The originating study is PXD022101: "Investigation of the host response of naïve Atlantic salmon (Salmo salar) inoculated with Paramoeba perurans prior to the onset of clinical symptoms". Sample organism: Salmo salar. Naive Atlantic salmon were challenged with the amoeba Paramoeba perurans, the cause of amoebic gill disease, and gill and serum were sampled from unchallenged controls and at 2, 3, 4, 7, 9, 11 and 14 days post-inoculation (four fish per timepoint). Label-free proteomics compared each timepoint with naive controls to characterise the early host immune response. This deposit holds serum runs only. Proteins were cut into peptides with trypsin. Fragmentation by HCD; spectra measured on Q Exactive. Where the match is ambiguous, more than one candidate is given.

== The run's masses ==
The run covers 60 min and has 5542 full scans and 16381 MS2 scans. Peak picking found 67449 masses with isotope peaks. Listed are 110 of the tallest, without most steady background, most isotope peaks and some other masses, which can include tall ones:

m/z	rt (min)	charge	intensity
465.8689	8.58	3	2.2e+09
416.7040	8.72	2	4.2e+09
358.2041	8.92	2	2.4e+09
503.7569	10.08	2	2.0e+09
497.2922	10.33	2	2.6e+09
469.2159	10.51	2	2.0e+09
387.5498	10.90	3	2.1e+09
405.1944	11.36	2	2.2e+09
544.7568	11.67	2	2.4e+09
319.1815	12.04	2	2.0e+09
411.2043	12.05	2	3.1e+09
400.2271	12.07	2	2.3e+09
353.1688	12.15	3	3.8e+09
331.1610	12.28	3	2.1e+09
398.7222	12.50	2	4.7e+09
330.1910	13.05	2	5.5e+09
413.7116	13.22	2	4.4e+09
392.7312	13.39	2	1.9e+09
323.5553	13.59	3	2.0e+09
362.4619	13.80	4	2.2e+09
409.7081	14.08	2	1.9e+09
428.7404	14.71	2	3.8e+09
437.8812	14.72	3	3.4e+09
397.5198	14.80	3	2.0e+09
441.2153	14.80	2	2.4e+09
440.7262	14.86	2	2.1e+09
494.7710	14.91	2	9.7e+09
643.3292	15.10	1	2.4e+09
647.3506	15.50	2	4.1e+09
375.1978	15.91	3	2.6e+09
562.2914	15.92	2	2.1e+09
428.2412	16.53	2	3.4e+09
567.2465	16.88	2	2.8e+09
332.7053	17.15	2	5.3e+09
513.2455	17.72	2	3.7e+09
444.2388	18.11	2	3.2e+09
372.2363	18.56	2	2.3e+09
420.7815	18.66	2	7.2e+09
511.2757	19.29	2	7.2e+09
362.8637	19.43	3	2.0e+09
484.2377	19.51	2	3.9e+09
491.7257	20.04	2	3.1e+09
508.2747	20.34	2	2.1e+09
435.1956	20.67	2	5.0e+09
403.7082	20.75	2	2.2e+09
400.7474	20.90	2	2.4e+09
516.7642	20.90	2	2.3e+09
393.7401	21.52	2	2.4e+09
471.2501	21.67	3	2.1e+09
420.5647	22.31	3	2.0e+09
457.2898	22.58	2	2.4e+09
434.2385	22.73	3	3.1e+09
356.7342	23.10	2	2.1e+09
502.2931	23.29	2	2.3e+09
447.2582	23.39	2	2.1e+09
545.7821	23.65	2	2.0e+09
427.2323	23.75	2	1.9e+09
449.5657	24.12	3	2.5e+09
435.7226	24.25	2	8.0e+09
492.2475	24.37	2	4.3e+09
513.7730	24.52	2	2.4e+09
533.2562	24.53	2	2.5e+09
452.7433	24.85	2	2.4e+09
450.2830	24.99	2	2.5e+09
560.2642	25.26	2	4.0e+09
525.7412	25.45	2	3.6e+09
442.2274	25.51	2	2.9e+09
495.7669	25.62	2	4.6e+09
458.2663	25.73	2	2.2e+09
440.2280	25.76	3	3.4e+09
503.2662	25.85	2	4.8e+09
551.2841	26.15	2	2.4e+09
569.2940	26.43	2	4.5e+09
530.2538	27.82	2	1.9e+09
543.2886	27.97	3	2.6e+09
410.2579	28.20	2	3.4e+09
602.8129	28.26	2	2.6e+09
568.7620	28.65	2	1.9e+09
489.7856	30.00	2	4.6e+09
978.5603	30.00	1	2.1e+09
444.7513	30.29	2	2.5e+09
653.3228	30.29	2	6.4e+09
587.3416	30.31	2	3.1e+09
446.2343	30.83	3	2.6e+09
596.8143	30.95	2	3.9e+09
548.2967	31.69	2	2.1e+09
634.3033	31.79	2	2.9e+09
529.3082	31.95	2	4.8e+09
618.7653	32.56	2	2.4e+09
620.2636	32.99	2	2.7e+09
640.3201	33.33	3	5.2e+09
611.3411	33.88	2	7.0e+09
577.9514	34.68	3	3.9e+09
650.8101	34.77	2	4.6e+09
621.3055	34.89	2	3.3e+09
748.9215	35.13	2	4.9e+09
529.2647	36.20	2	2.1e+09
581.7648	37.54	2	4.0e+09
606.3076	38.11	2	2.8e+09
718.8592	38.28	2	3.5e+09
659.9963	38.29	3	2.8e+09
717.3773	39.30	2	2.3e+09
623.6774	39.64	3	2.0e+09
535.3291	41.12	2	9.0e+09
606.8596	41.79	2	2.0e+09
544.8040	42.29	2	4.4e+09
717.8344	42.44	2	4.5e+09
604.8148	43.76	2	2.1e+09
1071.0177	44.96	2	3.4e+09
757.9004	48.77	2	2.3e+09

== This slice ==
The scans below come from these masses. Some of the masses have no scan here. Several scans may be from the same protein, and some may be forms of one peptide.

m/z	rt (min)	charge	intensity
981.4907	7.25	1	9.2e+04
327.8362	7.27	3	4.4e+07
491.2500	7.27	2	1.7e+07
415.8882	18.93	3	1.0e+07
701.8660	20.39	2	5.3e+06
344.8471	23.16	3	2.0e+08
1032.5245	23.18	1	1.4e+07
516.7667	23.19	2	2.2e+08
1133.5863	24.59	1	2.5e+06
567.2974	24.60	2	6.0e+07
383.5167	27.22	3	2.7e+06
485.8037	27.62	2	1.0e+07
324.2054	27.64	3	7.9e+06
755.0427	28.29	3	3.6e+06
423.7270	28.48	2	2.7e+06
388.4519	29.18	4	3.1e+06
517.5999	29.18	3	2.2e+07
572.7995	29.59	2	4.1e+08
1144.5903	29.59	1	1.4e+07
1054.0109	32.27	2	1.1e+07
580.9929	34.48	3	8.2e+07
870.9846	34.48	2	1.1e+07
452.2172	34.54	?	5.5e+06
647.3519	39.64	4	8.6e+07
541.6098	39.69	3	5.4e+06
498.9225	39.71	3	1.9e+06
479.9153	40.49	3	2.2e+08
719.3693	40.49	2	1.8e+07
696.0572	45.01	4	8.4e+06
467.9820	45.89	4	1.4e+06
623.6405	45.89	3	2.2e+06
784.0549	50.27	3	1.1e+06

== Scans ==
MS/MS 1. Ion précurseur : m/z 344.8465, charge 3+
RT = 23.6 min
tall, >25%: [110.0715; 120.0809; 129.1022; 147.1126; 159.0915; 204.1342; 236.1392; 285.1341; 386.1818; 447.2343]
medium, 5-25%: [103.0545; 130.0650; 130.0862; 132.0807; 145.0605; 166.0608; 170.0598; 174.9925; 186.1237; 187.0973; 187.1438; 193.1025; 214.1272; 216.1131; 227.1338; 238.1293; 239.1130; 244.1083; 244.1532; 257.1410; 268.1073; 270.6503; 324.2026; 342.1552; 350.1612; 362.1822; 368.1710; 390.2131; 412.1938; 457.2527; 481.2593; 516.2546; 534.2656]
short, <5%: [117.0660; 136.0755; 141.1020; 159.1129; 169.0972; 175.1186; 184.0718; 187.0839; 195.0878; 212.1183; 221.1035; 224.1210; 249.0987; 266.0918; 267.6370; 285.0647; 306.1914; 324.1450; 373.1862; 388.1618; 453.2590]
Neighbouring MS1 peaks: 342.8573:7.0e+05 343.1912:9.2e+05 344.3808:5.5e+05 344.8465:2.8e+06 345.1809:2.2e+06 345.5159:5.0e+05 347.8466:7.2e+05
Possible peptides:
- FHTLSGWGK - 99%
Explained peaks: 110.07 = imm(H), 117.07 = internal-SG-CO, 120.08 = imm(F), 129.10 = y1-H2O, 130.09 = y1-NH3, 145.06 = internal-SG, 147.11 = y1, 159.09 = imm(W), 186.12 = y2-H2O, 187.10 = y3-NH3^2, 204.13 = y2, 216.11 = internal-GW-CO, 221.10 = internal-HT-H2O, 224.12 = y4^2, 239.11 = internal-HT, 244.11 = internal-GW, 257.14 = a2, 267.64 = y5^2, 285.13 = b2, 368.17 = b3-H2O, 373.19 = y3-NH3, 386.18 = b3, 388.16 = internal-SGWG, 390.21 = y3, 447.23 = y4, 481.26 = b4-H2O, 516.25 = y5-H2O, 534.27 = y5

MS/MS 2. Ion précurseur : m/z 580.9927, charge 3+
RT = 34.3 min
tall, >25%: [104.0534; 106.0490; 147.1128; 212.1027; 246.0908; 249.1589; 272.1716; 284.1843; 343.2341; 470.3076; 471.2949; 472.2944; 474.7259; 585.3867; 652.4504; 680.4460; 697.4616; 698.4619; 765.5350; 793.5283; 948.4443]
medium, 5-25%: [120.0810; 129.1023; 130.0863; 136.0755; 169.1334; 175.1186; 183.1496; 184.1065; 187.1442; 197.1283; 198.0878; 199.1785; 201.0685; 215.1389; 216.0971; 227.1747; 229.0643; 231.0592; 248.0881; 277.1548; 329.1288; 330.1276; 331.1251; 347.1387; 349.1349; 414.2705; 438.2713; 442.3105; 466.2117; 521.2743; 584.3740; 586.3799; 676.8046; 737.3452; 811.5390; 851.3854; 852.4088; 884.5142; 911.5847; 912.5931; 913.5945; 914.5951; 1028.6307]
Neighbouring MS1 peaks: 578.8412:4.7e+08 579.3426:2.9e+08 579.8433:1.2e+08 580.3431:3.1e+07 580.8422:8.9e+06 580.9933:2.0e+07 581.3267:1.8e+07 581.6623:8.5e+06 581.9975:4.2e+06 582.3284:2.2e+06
Possible peptides:
- RLTVPILPNSEC(cam)TLK - 99%
Explained peaks: 129.10 = y1-H2O, 130.09 = y1-NH3, 147.11 = y1, 284.18 = b5^2, 331.13 = internal-NSE, 343.23 = y3-H2O, 438.27 = internal-ILPN, 442.31 = a4, 466.21 = y8-NH3^2, 470.31 = b4, 474.73 = y8^2, 521.27 = y4, 652.45 = a6, 680.45 = b6, 737.35 = y6, 765.54 = a7, 793.53 = b7, 851.39 = y7, 948.44 = y8

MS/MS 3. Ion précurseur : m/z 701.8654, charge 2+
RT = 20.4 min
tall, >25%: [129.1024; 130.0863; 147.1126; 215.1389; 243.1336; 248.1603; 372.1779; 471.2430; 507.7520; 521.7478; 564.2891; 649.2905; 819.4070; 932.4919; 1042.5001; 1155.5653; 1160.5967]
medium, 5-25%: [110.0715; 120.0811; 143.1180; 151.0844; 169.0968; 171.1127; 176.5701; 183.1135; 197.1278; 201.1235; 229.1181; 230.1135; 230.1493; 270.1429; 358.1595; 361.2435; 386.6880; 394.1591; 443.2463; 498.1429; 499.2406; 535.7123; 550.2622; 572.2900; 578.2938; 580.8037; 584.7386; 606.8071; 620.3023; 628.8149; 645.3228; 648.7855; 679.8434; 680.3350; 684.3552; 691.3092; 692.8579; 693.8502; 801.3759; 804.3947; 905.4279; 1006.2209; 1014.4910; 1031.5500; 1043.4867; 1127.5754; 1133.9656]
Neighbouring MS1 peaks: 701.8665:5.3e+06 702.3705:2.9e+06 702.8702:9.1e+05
Possible peptides: none found

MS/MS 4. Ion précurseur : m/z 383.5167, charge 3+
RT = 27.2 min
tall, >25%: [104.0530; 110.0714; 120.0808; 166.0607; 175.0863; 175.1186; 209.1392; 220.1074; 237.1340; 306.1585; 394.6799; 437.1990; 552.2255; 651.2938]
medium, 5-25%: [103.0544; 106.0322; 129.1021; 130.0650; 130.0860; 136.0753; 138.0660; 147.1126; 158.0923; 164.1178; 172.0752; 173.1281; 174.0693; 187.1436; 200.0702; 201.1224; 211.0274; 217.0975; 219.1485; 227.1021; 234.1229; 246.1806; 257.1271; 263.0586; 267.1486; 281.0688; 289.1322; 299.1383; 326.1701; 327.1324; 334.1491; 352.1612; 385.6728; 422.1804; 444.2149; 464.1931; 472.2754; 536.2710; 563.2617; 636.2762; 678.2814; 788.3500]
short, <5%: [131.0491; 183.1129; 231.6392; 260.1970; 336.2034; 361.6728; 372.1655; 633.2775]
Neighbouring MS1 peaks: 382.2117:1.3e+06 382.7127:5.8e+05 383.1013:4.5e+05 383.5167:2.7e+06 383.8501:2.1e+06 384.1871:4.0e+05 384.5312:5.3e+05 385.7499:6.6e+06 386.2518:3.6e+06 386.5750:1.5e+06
Possible peptides:
- NFVHVDMMR - 99%
Explained peaks: 104.05 = imm(M), 110.07 = imm(H), 120.08 = imm(F), 158.09 = y1-NH3, 175.12 = y1, 209.14 = internal-VH-CO, 234.12 = a2, 237.13 = internal-VH, 289.13 = y2-NH3, 306.16 = y2, 336.20 = internal-VHV, 352.16 = internal-HVD, 385.67 = y6-H2O^2, 394.68 = y6^2, 437.20 = y3, 444.21 = y7^2, 552.23 = y4, 633.28 = y5-H2O, 651.29 = y5, 788.35 = y6

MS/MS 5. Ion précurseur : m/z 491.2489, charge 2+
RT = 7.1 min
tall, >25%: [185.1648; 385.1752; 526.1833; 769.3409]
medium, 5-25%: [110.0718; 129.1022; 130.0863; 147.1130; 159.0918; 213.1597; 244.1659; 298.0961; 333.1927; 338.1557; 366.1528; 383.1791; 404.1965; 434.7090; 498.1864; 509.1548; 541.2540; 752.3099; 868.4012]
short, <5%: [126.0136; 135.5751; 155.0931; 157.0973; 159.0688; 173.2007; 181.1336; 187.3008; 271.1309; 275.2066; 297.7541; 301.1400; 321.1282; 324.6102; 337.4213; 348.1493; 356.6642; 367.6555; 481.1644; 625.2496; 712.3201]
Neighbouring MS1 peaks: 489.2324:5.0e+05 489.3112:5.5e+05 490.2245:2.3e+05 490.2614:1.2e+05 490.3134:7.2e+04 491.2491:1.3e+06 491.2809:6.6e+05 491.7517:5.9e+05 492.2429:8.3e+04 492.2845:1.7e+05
Possible peptides:
- LVGGNHC(cam)PK - 99%
Explained peaks: 110.07 = imm(H), 129.10 = y1-H2O, 130.09 = y1-NH3, 147.11 = y1, 157.10 = internal-VG, 185.16 = a2, 213.16 = b2, 244.17 = y2, 271.13 = y4^2, 298.10 = internal-HC(cam), 348.15 = y6-NH3^2, 356.66 = y6^2, 366.15 = internal-GGNH, 385.18 = y7^2, 404.20 = y3, 434.71 = y8^2, 541.25 = y4, 712.32 = y6, 752.31 = y7-NH3, 769.34 = y7

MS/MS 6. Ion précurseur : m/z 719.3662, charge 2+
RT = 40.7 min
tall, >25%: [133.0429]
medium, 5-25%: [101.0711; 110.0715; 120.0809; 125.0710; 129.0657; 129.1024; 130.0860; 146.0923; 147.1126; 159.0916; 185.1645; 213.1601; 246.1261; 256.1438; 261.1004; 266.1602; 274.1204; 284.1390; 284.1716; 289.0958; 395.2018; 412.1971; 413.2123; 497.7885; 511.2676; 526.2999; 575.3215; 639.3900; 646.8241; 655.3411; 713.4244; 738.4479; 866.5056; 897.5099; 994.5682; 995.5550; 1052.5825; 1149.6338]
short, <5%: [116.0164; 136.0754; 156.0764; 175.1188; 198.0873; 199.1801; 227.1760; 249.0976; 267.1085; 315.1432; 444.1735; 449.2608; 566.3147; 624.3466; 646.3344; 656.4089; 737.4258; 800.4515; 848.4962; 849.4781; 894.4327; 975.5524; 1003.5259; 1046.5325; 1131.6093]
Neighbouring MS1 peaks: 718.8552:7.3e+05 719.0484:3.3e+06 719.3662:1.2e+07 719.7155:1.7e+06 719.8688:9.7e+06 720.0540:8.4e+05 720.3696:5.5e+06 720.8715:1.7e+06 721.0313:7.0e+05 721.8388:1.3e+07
Possible peptides:
- GAC(cam)PWQVLLEHK - 99%
Explained peaks: 101.07 = a2, 110.07 = imm(H), 129.07 = b2, 129.10 = y1-H2O, 130.09 = y1-NH3, 133.04 = imm(C(cam)), 147.11 = y1, 159.09 = imm(W), 261.10 = a3, 266.16 = y2-H2O, 284.17 = y2, 289.10 = b3, 395.20 = y3-H2O, 412.20 = internal-PWQ, 413.21 = y3, 511.27 = internal-PWQV, 526.30 = y4, 566.31 = y9-H2O^2, 575.32 = y9^2, 624.35 = internal-PWQVL, 639.39 = y5, 646.33 = y10-H2O^2, 646.82 = y10-NH3^2, 655.34 = y10^2, 738.45 = y6, 848.50 = y7-H2O, 849.48 = y7-NH3, 866.51 = y7, 894.43 = b8-H2O, 1052.58 = y8, 1149.63 = y9

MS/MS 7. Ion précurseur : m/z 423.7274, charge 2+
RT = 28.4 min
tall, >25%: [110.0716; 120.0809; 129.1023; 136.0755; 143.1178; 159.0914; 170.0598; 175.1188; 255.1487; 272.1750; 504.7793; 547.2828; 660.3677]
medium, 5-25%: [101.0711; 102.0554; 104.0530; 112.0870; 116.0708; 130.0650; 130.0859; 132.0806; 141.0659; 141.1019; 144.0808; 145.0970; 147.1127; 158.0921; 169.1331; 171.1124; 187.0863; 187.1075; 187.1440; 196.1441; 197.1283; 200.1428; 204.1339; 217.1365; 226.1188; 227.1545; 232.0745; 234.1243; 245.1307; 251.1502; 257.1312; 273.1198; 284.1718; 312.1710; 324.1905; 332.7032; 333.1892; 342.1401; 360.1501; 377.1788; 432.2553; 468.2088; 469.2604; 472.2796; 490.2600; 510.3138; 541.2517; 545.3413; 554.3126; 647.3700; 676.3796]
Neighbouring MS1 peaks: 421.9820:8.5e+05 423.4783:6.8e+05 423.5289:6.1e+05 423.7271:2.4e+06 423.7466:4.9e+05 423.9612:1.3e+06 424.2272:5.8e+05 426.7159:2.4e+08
Possible peptides:
- WLGSVER - 95%
Explained peaks: 102.06 = imm(E), 112.09 = imm(R-NH3), 158.09 = y1-NH3, 159.09 = imm(W), 175.12 = y1, 272.18 = a2, 490.26 = y4, 547.28 = y5, 660.37 = y6

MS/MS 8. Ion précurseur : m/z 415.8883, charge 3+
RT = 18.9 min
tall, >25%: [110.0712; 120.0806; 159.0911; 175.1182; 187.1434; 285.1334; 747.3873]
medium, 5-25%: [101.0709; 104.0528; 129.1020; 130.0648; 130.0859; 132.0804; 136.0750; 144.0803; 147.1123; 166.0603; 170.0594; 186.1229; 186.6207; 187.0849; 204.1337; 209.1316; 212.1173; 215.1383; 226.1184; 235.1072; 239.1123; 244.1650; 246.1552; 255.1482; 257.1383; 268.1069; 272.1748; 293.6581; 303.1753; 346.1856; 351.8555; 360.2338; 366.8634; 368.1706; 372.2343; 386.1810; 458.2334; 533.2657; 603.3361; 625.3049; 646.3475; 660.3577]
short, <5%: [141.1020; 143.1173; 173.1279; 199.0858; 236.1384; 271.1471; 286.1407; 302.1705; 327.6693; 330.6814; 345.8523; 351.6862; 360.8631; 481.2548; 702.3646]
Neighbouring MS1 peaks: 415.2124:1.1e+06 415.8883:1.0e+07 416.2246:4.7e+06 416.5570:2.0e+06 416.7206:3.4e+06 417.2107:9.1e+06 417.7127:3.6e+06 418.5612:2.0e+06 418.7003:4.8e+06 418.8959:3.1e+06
Compared with scan 1, this peptide measures about 213.13 Da heavier. Recurring here: scan 1's b2 and b3. Moved by the same mass, divided by the ion's charge: scan 1's y1 to 360.23 (y2 here), y3 to 603.34 (y4 here), y4 to 660.36 (y5 here), y4^2 to 330.68 (y5^2 here), y5 to 747.39 (y6 here).
Possible peptides:
- FHTLSGWGK(cam)R - 85%
Explained peaks: 110.07 = imm(H), 120.08 = imm(F), 159.09 = imm(W), 175.12 = y1, 187.14 = internal-TL-CO, 209.13 = y3^2, 215.14 = internal-TL, 239.11 = internal-HT, 257.14 = a2, 285.13 = b2, 302.17 = y4^2, 330.68 = y5^2, 360.23 = y2, 366.86 = y9^3, 368.17 = b3-H2O, 386.18 = b3, 603.34 = y4, 625.30 = b6-H2O, 660.36 = y5, 747.39 = y6

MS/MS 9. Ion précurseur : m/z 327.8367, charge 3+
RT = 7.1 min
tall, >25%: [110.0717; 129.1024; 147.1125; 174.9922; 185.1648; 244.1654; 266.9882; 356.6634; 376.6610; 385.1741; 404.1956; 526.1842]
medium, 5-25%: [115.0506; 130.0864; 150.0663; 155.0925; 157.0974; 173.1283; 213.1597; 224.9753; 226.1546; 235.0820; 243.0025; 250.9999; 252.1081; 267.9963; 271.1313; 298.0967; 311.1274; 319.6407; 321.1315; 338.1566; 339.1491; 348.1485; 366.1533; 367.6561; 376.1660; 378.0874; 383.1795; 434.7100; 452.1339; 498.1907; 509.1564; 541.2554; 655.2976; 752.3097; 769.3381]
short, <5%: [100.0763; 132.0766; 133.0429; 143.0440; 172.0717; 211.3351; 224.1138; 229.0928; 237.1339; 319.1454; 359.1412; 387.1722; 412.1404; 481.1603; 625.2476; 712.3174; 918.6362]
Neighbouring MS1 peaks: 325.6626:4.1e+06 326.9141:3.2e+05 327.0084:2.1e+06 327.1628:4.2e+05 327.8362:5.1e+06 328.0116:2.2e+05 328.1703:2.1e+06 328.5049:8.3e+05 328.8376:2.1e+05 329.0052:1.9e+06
Same neutral mass as scan 5, in a different charge state and at about the same time. Recurring here: that scan's y3, y4, y4^2, y6, y6^2, y7, y7^2 and y8^2.
Possible peptides:
- LVGGNHC(cam)PK - 99%
Explained peaks: 110.07 = imm(H), 115.05 = internal-GG, 129.10 = y1-H2O, 130.09 = y1-NH3, 133.04 = imm(C(cam)), 147.11 = y1, 157.10 = internal-VG, 172.07 = internal-GN, 185.16 = a2, 213.16 = b2, 224.11 = internal-NH-CO, 226.15 = y2-H2O, 229.09 = internal-GGN, 244.17 = y2, 252.11 = internal-NH, 271.13 = y4^2, 298.10 = internal-HC(cam), 319.64 = y5-NH3^2, 348.15 = y6-NH3^2, 356.66 = y6^2, 366.15 = internal-GGNH, 376.66 = y7-NH3^2, 385.17 = y7^2, 387.17 = y3-NH3, 404.20 = y3, 412.14 = internal-NHC(cam), 434.71 = y8^2, 541.26 = y4, 655.30 = y5, 712.32 = y6, 752.31 = y7-NH3, 769.34 = y7

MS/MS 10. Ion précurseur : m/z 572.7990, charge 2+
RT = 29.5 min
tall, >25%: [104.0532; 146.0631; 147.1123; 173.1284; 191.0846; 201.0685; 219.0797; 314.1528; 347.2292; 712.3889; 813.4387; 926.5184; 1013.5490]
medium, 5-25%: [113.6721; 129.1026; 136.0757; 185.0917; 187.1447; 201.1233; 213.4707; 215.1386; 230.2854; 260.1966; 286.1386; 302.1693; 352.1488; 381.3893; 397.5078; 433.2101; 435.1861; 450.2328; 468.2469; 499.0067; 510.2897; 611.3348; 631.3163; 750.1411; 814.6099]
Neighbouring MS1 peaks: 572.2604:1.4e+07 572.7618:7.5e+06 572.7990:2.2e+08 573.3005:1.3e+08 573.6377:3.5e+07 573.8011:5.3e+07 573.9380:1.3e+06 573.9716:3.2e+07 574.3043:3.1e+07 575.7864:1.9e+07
Possible peptides:
- MSITTTYSLK - 99%
Explained peaks: 104.05 = imm(M), 129.10 = y1-H2O, 136.08 = imm(Y), 147.11 = y1, 173.13 = internal-SI-CO, 187.14 = internal-IT-CO, 191.08 = a2, 201.07 = b2-H2O, 201.12 = internal-SI, 215.14 = internal-IT, 219.08 = b2, 260.20 = y2, 302.17 = internal-SIT, 314.15 = b3-H2O, 347.23 = y3, 352.15 = internal-TYS, 433.21 = b4, 510.29 = y4, 611.33 = y5, 712.39 = y6, 813.44 = y7, 926.52 = y8, 1013.55 = y9

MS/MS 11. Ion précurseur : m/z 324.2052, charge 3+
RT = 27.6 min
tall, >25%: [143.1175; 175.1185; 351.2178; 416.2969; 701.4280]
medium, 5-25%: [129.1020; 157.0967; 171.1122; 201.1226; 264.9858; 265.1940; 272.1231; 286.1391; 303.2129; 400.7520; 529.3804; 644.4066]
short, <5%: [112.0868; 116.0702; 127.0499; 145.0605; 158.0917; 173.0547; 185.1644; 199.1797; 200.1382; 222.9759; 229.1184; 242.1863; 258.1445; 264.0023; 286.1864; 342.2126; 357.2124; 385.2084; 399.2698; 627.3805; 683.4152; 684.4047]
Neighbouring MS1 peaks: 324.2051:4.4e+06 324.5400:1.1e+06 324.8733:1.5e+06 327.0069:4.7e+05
Possible peptides:
- GLVGDIIKR - 99%
Explained peaks: 112.09 = imm(R-NH3), 129.10 = internal-VG-CO, 143.12 = a2, 145.06 = internal-GD-CO, 157.10 = internal-VG, 158.09 = y1-NH3, 171.11 = b2, 173.05 = internal-GD, 175.12 = y1, 200.14 = y3-NH3^2, 201.12 = internal-DI-CO, 229.12 = internal-DI, 242.19 = a3, 265.19 = y4^2, 272.12 = internal-VGD, 286.14 = internal-GDI, 286.19 = y2-NH3, 303.21 = y2, 342.21 = y6-H2O^2, 351.22 = y6^2, 385.21 = internal-LVGD, 399.27 = y3-NH3, 400.75 = y7^2, 416.30 = y3, 529.38 = y4, 627.38 = y5-NH3, 644.41 = y5, 683.42 = y6-H2O, 684.40 = y6-NH3, 701.43 = y6

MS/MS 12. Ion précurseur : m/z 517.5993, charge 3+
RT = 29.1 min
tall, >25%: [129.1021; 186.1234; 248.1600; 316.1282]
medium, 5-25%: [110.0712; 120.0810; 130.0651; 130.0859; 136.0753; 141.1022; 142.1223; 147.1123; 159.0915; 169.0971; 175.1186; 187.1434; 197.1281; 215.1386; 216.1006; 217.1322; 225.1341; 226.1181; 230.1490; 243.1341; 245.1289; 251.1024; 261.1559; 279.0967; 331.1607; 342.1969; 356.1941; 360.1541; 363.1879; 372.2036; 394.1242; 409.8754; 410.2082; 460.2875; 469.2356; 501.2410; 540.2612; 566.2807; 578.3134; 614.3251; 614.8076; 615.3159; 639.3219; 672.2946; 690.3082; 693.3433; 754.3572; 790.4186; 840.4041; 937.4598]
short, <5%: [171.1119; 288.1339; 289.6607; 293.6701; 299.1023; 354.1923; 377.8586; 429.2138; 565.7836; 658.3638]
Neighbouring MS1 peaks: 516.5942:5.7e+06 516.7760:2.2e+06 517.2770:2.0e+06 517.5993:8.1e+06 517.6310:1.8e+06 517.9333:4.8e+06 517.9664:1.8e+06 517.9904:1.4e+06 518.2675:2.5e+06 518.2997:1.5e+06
Possible peptides:
- GKWEIPFDSKDTK - 99%
Explained peaks: 120.08 = imm(F), 129.10 = y1-H2O, 130.09 = y1-NH3, 147.11 = y1, 159.09 = imm(W), 169.10 = b2-NH3, 186.12 = b2, 230.15 = y2-H2O, 248.16 = y2, 289.66 = y5^2, 331.16 = internal-DSK, 354.19 = b3-H2O, 356.19 = b6^2, 360.15 = internal-PFD, 363.19 = y3, 372.20 = b3, 429.21 = internal-WEI, 469.24 = y8^2, 501.24 = b4, 578.31 = y5, 614.33 = b5, 690.31 = internal-PFDSKD, 693.34 = y6, 840.40 = y7, 937.46 = y8

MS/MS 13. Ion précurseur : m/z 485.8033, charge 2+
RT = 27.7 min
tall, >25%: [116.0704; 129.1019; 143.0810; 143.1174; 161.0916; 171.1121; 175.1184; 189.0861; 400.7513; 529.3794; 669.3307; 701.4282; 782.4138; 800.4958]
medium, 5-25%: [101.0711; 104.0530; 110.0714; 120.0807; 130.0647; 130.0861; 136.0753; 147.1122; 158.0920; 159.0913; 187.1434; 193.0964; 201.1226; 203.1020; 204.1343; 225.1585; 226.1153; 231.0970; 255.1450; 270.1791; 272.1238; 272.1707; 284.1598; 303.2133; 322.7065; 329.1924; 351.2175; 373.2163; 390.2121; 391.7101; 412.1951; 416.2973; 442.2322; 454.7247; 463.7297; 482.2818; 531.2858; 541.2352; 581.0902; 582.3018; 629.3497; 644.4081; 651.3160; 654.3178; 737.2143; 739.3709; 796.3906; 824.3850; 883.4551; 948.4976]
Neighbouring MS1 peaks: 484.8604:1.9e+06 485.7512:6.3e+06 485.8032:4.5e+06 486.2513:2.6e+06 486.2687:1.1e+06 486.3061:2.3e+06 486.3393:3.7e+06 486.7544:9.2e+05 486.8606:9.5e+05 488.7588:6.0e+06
The same neutral mass as scan 11, at another charge and at about the same time. The peaks in common include that scan's y1, y2, y3, y4, y5, y6, y6^2 and y7^2.
Possible peptides:
- GLVGDIIKR - 99%
Explained peaks: 143.12 = a2, 158.09 = y1-NH3, 171.11 = b2, 175.12 = y1, 270.18 = b3, 272.12 = internal-VGD, 303.21 = y2, 322.71 = y5^2, 351.22 = y6^2, 400.75 = y7^2, 416.30 = y3, 442.23 = b5, 529.38 = y4, 644.41 = y5, 701.43 = y6, 800.50 = y7

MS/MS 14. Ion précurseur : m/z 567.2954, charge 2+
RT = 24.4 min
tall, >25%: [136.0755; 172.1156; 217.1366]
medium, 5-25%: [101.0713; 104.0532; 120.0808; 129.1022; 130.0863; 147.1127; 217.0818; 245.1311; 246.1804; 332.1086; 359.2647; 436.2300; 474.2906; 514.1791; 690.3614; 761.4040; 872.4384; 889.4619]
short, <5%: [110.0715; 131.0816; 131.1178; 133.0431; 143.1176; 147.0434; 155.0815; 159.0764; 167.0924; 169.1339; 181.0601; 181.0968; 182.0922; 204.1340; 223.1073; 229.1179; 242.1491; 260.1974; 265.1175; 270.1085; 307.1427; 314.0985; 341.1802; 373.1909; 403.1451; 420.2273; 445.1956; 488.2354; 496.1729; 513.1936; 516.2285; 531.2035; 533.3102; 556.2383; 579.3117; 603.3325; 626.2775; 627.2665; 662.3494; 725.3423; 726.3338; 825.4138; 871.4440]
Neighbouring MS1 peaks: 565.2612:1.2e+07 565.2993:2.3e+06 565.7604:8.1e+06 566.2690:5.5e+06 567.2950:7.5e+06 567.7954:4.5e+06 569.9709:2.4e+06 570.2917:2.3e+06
Possible peptides:
- MIQASEDLVK - 99%
Explained peaks: 101.07 = imm(Q), 104.05 = imm(M), 129.10 = y1-H2O, 130.09 = y1-NH3, 131.08 = internal-AS-CO, 147.11 = y1, 159.08 = internal-AS, 217.08 = internal-SE, 217.14 = a2, 229.12 = internal-DL, 242.15 = internal-IQ, 245.13 = b2, 246.18 = y2, 314.10 = internal-SED-H2O, 332.11 = internal-SED, 359.26 = y3, 373.19 = b3, 403.15 = internal-ASED, 436.23 = y8-H2O^2, 474.29 = y4, 603.33 = y5, 690.36 = y6, 761.40 = y7, 871.44 = y8-H2O, 872.44 = y8-NH3, 889.46 = y8

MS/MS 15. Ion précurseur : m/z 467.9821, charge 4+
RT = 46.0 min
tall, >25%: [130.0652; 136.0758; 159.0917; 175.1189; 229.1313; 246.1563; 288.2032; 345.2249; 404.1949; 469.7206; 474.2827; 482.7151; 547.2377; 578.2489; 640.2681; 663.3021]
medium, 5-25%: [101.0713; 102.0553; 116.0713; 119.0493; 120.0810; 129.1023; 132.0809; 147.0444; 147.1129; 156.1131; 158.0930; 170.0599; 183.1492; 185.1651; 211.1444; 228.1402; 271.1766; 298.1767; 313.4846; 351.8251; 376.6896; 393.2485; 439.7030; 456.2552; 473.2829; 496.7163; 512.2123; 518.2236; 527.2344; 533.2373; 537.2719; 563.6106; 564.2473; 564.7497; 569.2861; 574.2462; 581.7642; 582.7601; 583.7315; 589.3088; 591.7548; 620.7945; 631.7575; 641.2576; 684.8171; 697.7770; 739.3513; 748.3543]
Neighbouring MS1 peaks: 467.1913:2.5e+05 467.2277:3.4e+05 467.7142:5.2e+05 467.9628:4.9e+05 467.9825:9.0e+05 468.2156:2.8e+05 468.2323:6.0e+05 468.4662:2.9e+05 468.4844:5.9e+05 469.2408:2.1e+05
Possible peptides:
- YPLSLLEDGELGAQVAR, carrying a calcium ion in place of two protons (+37.947 Da) at an undetermined site - 90%
Explained peaks: 101.07 = imm(Q), 102.06 = imm(E), 136.08 = imm(Y), 158.09 = y1-NH3, 175.12 = y1, 229.13 = y2-NH3, 246.16 = y2, 298.18 = internal-PLS, 345.22 = y3, 456.26 = y4-NH3, 469.72 = y9^2, 473.28 = y4, 518.22 = y10-H2O^2, 527.23 = y10^2, 591.75 = y11^2, 739.35 = y14-H2O^2, 748.35 = y14^2

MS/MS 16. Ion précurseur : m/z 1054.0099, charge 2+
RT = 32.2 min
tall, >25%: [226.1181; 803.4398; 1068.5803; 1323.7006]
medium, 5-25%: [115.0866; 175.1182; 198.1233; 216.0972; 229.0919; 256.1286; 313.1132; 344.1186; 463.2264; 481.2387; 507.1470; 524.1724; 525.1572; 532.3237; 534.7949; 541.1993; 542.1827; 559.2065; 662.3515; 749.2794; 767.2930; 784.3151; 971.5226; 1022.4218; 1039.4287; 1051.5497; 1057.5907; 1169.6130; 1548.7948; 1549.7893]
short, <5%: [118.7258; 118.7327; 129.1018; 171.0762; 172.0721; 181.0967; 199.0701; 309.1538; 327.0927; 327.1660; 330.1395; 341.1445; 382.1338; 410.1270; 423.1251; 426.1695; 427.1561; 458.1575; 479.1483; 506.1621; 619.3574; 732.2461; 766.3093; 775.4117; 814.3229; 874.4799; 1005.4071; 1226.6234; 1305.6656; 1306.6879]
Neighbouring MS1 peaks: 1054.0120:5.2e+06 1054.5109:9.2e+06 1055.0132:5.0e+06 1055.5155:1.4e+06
Possible peptides:
- TNGGNN(deam)PQPGTPPAPSSPFLR - 80%
- TNGGN(deam)NPQPGTPPAPSSPFLR - 15%
Explained peaks for the leading candidate: 172.07 = internal-NG, 175.12 = y1, 198.12 = internal-PQ-CO, 199.07 = b2-NH3, 216.10 = b2, 226.12 = internal-PQ, 229.09 = internal-NGG, 256.13 = internal-PGT, 313.11 = b4-NH3, 330.14 = b4, 341.14 = internal-N(deam)PQ, 344.12 = internal-GGNN(deam), 426.17 = b5-H2O, 427.16 = b5-NH3, 481.24 = internal-PQPGT, 532.32 = y4, 534.79 = y10^2, 541.20 = b6-H2O, 542.18 = b6-NH3, 559.21 = b6, 619.36 = y5, 662.35 = y13^2, 766.31 = b8-H2O, 767.29 = b8-NH3, 784.32 = b8, 803.44 = y7, 874.48 = y8, 971.52 = y9, 1022.42 = b11-NH3, 1039.43 = b11, 1051.55 = y10-NH3, 1068.58 = y10, 1169.61 = y11, 1306.69 = y13-NH3, 1323.70 = y13, 1548.79 = y15, 1549.79 = y15 13C

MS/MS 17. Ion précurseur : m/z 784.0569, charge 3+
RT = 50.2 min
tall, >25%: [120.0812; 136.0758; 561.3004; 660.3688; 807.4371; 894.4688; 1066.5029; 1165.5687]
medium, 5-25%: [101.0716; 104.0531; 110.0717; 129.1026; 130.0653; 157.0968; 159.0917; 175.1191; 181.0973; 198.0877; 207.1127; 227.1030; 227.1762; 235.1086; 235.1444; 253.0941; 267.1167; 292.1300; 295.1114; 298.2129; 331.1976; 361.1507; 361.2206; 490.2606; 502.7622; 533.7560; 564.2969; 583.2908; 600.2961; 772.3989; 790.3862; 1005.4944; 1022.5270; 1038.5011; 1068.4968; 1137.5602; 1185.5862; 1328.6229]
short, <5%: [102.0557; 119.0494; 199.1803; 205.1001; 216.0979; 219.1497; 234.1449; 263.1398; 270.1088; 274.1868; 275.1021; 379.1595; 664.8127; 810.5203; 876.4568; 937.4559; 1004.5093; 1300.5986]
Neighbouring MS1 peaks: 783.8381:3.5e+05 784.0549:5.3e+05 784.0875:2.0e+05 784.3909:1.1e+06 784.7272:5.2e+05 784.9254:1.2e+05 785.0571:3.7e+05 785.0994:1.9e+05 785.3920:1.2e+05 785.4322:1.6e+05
Possible peptides:
- MYLRPEFEVYQSFVAESVR - 99%
Explained peaks: 101.07 = imm(Q), 102.06 = imm(E), 104.05 = imm(M), 120.08 = imm(F), 136.08 = imm(Y), 175.12 = y1, 198.09 = internal-QS-H2O, 207.11 = internal-SF-CO, 216.10 = internal-QS, 227.10 = internal-PE, 235.11 = internal-SF, 235.14 = internal-VY-CO, 263.14 = internal-VY, 267.12 = a2, 274.19 = y2, 292.13 = internal-YQ, 295.11 = b2, 361.15 = internal-YQS-H2O, 361.22 = y3, 379.16 = internal-YQS, 490.26 = y4, 502.76 = y9-H2O^2, 533.76 = b8^2, 561.30 = y5, 564.30 = b4, 583.29 = b9^2, 660.37 = y6, 664.81 = b10^2, 790.39 = b6, 807.44 = y7, 876.46 = y8-H2O, 894.47 = y8, 937.46 = b7, 1004.51 = y9-H2O, 1005.49 = y9-NH3, 1022.53 = y9, 1066.50 = b8, 1165.57 = b9, 1185.59 = y10, 1328.62 = b10

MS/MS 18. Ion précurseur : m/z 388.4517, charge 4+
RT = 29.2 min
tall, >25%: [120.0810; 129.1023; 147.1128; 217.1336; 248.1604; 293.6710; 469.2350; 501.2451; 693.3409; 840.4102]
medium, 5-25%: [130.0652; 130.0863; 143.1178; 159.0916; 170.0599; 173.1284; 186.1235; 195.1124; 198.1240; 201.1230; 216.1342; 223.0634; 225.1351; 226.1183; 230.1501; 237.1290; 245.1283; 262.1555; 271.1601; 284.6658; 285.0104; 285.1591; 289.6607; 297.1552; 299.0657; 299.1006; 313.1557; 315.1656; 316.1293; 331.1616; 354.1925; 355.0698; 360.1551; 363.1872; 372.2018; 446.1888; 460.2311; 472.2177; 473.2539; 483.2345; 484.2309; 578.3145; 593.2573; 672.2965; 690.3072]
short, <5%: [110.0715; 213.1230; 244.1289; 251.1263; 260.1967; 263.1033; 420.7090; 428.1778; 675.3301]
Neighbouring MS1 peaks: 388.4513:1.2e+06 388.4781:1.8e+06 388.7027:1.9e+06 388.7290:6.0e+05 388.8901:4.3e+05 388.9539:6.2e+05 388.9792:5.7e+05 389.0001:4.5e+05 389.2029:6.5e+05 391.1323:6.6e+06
Same neutral mass as scan 12, at another charge and at about the same time. Shared peaks include scan 12's y1, y2, y3, y5, y5^2, y6, y7 and y8^2.
Possible peptides:
- GKWEIPFDSKDTK - 99%
Explained peaks: 120.08 = imm(F), 129.10 = y1-H2O, 130.09 = y1-NH3, 147.11 = y1, 159.09 = imm(W), 186.12 = b2, 198.12 = internal-SK-H2O, 216.13 = internal-SK, 217.13 = internal-PF-CO, 230.15 = y2-H2O, 244.13 = internal-KD, 245.13 = internal-PF, 248.16 = y2, 251.13 = b4^2, 263.10 = internal-FD, 289.66 = y5^2, 313.16 = y8^3, 316.13 = internal-WE, 331.16 = internal-DSK, 354.19 = b3-H2O, 360.16 = internal-PFD, 363.19 = y3, 372.20 = b3, 420.71 = y7^2, 446.19 = internal-DSKD, 460.23 = y8-H2O^2, 469.24 = y8^2, 473.25 = a4, 483.23 = b4-H2O, 501.25 = b4, 578.31 = y5, 675.33 = y6-H2O, 690.31 = internal-PFDSKD, 693.34 = y6, 840.41 = y7

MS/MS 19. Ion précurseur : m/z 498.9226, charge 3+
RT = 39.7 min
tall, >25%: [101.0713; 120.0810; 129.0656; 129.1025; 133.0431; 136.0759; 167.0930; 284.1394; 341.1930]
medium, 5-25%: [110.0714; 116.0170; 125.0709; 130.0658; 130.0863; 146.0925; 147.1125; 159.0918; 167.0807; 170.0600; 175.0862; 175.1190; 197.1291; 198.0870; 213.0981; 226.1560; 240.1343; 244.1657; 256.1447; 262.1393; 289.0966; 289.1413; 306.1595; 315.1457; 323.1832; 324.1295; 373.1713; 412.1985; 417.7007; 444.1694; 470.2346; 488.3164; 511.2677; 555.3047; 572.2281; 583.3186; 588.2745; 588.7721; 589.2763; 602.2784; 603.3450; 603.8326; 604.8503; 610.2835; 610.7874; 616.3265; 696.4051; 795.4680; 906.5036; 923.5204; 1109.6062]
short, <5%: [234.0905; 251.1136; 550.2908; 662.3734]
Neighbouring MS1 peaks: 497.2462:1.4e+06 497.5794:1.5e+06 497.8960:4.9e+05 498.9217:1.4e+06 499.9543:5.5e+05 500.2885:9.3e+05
Relative to scan 6, the neutral mass is about 57.03 Da heavier. Recurring here: scan 6's b2, b3 and y1. Moved by the same mass: scan 6's y2 to 341.19, y3 to 470.23, y4 to 583.32, y5 to 696.41, y6 to 795.47.
Possible peptides:
- GAC(cam)PWQVLLEH(cam)K - 90%
Explained peaks: 101.07 = a2, 110.07 = imm(H), 129.07 = b2, 129.10 = y1-H2O, 130.09 = y1-NH3, 133.04 = imm(C(cam)), 147.11 = y1, 159.09 = imm(W), 289.10 = b3, 323.18 = y2-H2O, 341.19 = y2, 412.20 = internal-PWQ, 444.17 = internal-C(cam)PW, 470.23 = y3, 511.27 = internal-PWQV, 555.30 = y8^2, 572.23 = b5, 583.32 = y4, 603.83 = y9^2, 696.41 = y5, 795.47 = y6, 906.50 = y7-NH3, 923.52 = y7, 1109.61 = y8

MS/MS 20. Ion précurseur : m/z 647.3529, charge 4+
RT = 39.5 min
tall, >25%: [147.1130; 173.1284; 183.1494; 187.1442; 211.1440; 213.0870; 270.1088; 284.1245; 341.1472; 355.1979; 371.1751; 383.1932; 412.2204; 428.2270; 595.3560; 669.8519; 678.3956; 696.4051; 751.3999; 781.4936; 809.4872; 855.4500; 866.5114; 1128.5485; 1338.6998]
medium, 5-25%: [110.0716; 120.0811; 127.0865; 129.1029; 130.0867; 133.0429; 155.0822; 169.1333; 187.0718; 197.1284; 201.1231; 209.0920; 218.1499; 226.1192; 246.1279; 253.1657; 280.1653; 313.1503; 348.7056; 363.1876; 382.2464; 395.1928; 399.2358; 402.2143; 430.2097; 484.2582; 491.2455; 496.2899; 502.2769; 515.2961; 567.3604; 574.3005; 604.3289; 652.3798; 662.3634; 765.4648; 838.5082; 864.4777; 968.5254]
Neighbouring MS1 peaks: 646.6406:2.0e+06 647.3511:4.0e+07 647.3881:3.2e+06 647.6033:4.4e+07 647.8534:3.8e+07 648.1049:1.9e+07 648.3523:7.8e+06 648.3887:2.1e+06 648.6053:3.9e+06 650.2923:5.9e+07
Possible peptides:
- LREPVTLGPDAVPIC(cam)LPQQHFAK - 99%
Explained peaks: 110.07 = imm(H), 120.08 = imm(F), 127.09 = b2-NH3^2, 129.10 = y1-H2O, 130.09 = y1-NH3, 133.04 = imm(C(cam)), 147.11 = y1, 155.08 = internal-GP, 169.13 = internal-PV-CO, 183.15 = internal-PI-CO, 187.07 = internal-DA, 197.13 = internal-PV, 201.12 = y2-NH3, 211.14 = internal-PI, 213.09 = internal-PD, 218.15 = y2, 226.12 = internal-PQ, 253.17 = b2-NH3, 270.11 = internal-GPD, 284.12 = internal-PDA, 341.15 = internal-GPDA, 348.71 = b6^2, 371.18 = internal-PIC(cam), 383.19 = internal-LGPD, 399.24 = b3, 428.23 = y7^2, 484.26 = internal-PIC(cam)L, 496.29 = b4, 502.28 = y4, 567.36 = a5, 574.30 = y15^3, 595.36 = b5, 669.85 = y11^2, 678.40 = b6-H2O, 696.41 = b6, 781.49 = a7, 809.49 = b7, 855.45 = y7, 866.51 = b8, 968.53 = y8, 1338.70 = y11

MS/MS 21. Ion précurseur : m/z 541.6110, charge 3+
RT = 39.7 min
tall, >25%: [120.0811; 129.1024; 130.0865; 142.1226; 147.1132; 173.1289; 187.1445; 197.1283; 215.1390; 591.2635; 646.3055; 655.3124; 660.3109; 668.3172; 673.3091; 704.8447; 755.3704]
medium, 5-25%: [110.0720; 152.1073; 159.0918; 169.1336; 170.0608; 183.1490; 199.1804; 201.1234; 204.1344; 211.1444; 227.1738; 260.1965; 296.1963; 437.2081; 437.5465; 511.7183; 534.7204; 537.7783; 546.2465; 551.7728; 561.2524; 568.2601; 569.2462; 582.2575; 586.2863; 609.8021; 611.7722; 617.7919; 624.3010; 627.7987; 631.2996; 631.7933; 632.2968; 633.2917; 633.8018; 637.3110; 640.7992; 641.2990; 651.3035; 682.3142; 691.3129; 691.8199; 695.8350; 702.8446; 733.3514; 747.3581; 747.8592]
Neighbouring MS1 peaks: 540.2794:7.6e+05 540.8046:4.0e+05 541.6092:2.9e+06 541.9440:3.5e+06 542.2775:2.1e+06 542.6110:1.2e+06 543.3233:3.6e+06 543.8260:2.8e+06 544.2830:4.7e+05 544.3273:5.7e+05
Possible peptides:
- LTVPILPNSEC(cam)TLK plus a potassium ion in place of a proton (+37.956 Da), site not determined - 40%
Explained peaks: 129.10 = y1-H2O, 130.09 = y1-NH3, 147.11 = y1, 187.14 = a2, 197.13 = b2-H2O, 215.14 = b2, 260.20 = y2, 296.20 = b3-H2O, 437.21 = y11^3, 437.55 = y11^3 13C, 646.31 = y11-H2O^2, 655.31 = y11^2, 695.84 = y12-H2O^2, 704.84 = y12^2, 755.37 = y13^2

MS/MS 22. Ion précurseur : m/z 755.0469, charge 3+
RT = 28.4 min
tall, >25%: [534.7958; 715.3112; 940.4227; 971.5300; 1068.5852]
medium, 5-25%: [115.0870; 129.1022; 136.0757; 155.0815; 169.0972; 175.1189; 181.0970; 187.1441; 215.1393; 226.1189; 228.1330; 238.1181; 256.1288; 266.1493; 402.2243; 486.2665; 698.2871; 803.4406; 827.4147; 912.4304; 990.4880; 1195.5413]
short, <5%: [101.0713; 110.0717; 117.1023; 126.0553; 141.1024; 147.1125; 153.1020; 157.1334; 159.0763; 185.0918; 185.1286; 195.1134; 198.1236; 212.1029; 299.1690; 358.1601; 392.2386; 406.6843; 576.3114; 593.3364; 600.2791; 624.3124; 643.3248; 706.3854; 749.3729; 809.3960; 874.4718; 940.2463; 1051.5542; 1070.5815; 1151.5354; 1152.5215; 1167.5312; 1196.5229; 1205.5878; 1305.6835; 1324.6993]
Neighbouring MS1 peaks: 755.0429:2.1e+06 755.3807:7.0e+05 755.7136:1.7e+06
Possible peptides:
- RTNGGNN(deam)PQPGTPPAPSSPFLR - 55%
- RTN(deam)GGNNPQPGTPPAPSSPFLR - 30%
Explained peaks for the leading candidate: 101.07 = imm(Q), 141.10 = internal-PA-CO, 155.08 = internal-PG, 159.08 = internal-GT, 169.10 = internal-PA, 175.12 = y1, 185.09 = internal-PS, 195.11 = internal-PP, 198.12 = internal-PQ-CO, 226.12 = internal-PQ, 238.12 = internal-PGT-H2O, 256.13 = internal-PGT, 266.15 = internal-PPA, 358.16 = b7^2, 402.22 = y7^2, 406.68 = b8^2, 486.27 = y9^2, 534.80 = y10^2, 576.31 = y11-H2O^2, 600.28 = b6, 698.29 = b7-NH3, 706.39 = y6, 715.31 = b7, 749.37 = p-NH3^3, 803.44 = y7, 874.47 = y8, 912.43 = a9, 940.42 = b9, 971.53 = y9, 1051.55 = y10-NH3, 1068.59 = y10, 1195.54 = b12, 1305.68 = y13-H2O

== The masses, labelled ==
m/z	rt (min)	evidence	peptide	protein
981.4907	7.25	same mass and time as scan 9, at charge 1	LVGGNHC(cam)PK	f7i
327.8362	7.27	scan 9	LVGGNHC(cam)PK	f7i
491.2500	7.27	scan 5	LVGGNHC(cam)PK	f7i
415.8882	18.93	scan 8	FHTLSGWGK(cam)R	f7i
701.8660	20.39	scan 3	no label	-
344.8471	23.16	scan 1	FHTLSGWGK	f7i
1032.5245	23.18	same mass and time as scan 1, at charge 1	FHTLSGWGK	f7i
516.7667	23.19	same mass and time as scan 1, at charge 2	FHTLSGWGK	f7i
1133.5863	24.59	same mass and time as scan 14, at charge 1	MIQASEDLVK	NDKA
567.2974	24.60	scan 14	MIQASEDLVK	NDKA
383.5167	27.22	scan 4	NFVHVDMMR	Alpha-2-antiplasmin-like (A0A1S3RM62)
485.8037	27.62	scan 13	GLVGDIIKR	NDKA
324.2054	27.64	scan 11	GLVGDIIKR	NDKA
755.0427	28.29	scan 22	RTNGGNN(deam)PQPGTPPAPSSPFLR (site uncertain)	f7i
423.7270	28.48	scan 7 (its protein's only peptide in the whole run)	WLGSVER	LOW QUALITY PROTEIN: zinc finger protein with KRAB and SCAN domains 1-like (A0ABM3ECB9) (rests on one peptide)
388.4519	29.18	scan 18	GKWEIPFDSKDTK	Thyroxine-binding globulin (A0A1S3NL72)
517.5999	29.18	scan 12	GKWEIPFDSKDTK	Thyroxine-binding globulin (A0A1S3NL72)
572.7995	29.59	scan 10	MSITTTYSLK	Thyroxine-binding globulin (A0A1S3NL72)
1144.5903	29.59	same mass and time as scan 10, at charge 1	MSITTTYSLK	Thyroxine-binding globulin (A0A1S3NL72)
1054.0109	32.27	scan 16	TNGGNN(deam)PQPGTPPAPSSPFLR (site uncertain)	f7i
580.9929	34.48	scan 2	RLTVPILPNSEC(cam)TLK	f7i
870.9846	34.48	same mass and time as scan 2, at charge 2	RLTVPILPNSEC(cam)TLK	f7i
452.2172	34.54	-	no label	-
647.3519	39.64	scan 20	LREPVTLGPDAVPIC(cam)LPQQHFAK	f7i
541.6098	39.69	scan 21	LTVPILPNSEC(cam)TLK + a potassium ion in place of a proton (+37.956 Da) (site open) (only a guess)	f7i, if the peptide is right
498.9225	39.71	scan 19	GAC(cam)PWQVLLEH(cam)K	f7i
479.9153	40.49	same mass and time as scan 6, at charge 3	GAC(cam)PWQVLLEHK	f7i
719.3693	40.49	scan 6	GAC(cam)PWQVLLEHK	f7i
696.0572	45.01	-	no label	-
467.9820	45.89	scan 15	YPLSLLEDGELGAQVAR + a calcium ion in place of two protons (+37.947 Da) (site open)	Alpha-2-antiplasmin-like (A0A1S3RM62)
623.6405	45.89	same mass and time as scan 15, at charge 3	YPLSLLEDGELGAQVAR and a calcium ion in place of two protons (+37.947 Da), position not fixed by the fragments	Alpha-2-antiplasmin-like (A0A1S3RM62)
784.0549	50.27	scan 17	MYLRPEFEVYQSFVAESVR	Alpha-2-antiplasmin-like (A0A1S3RM62)

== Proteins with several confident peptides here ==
- Scans 1, 2, 5, 6, 8, 9, 16, 19, 20 and 22: 8 peptides of Coagulation factor VIIi (f7i, A0ABM3D8P3). These scans cover residues 188-208, 282-304 and 312-357 of its 480 residues. Scan 21 may belong here too.
- Scans 4, 15 and 17: 3 peptides of Alpha-2-antiplasmin-like (LOC106603572, A0A1S3RM62). These scans cover residues 129-147, 219-227 and 231-247 of its 501 residues.
- Scans 10, 12 and 18: 2 peptides of Thyroxine-binding globulin (LOC106580072, A0A1S3NL72). These scans cover residues 235-247 and 333-342 of its 438 residues.
- Scans 11, 13 and 14: 2 peptides of Nucleoside diphosphate kinase (NDKA, B5XCJ8). These scans cover residues 19-27 and 40-49 of its 152 residues.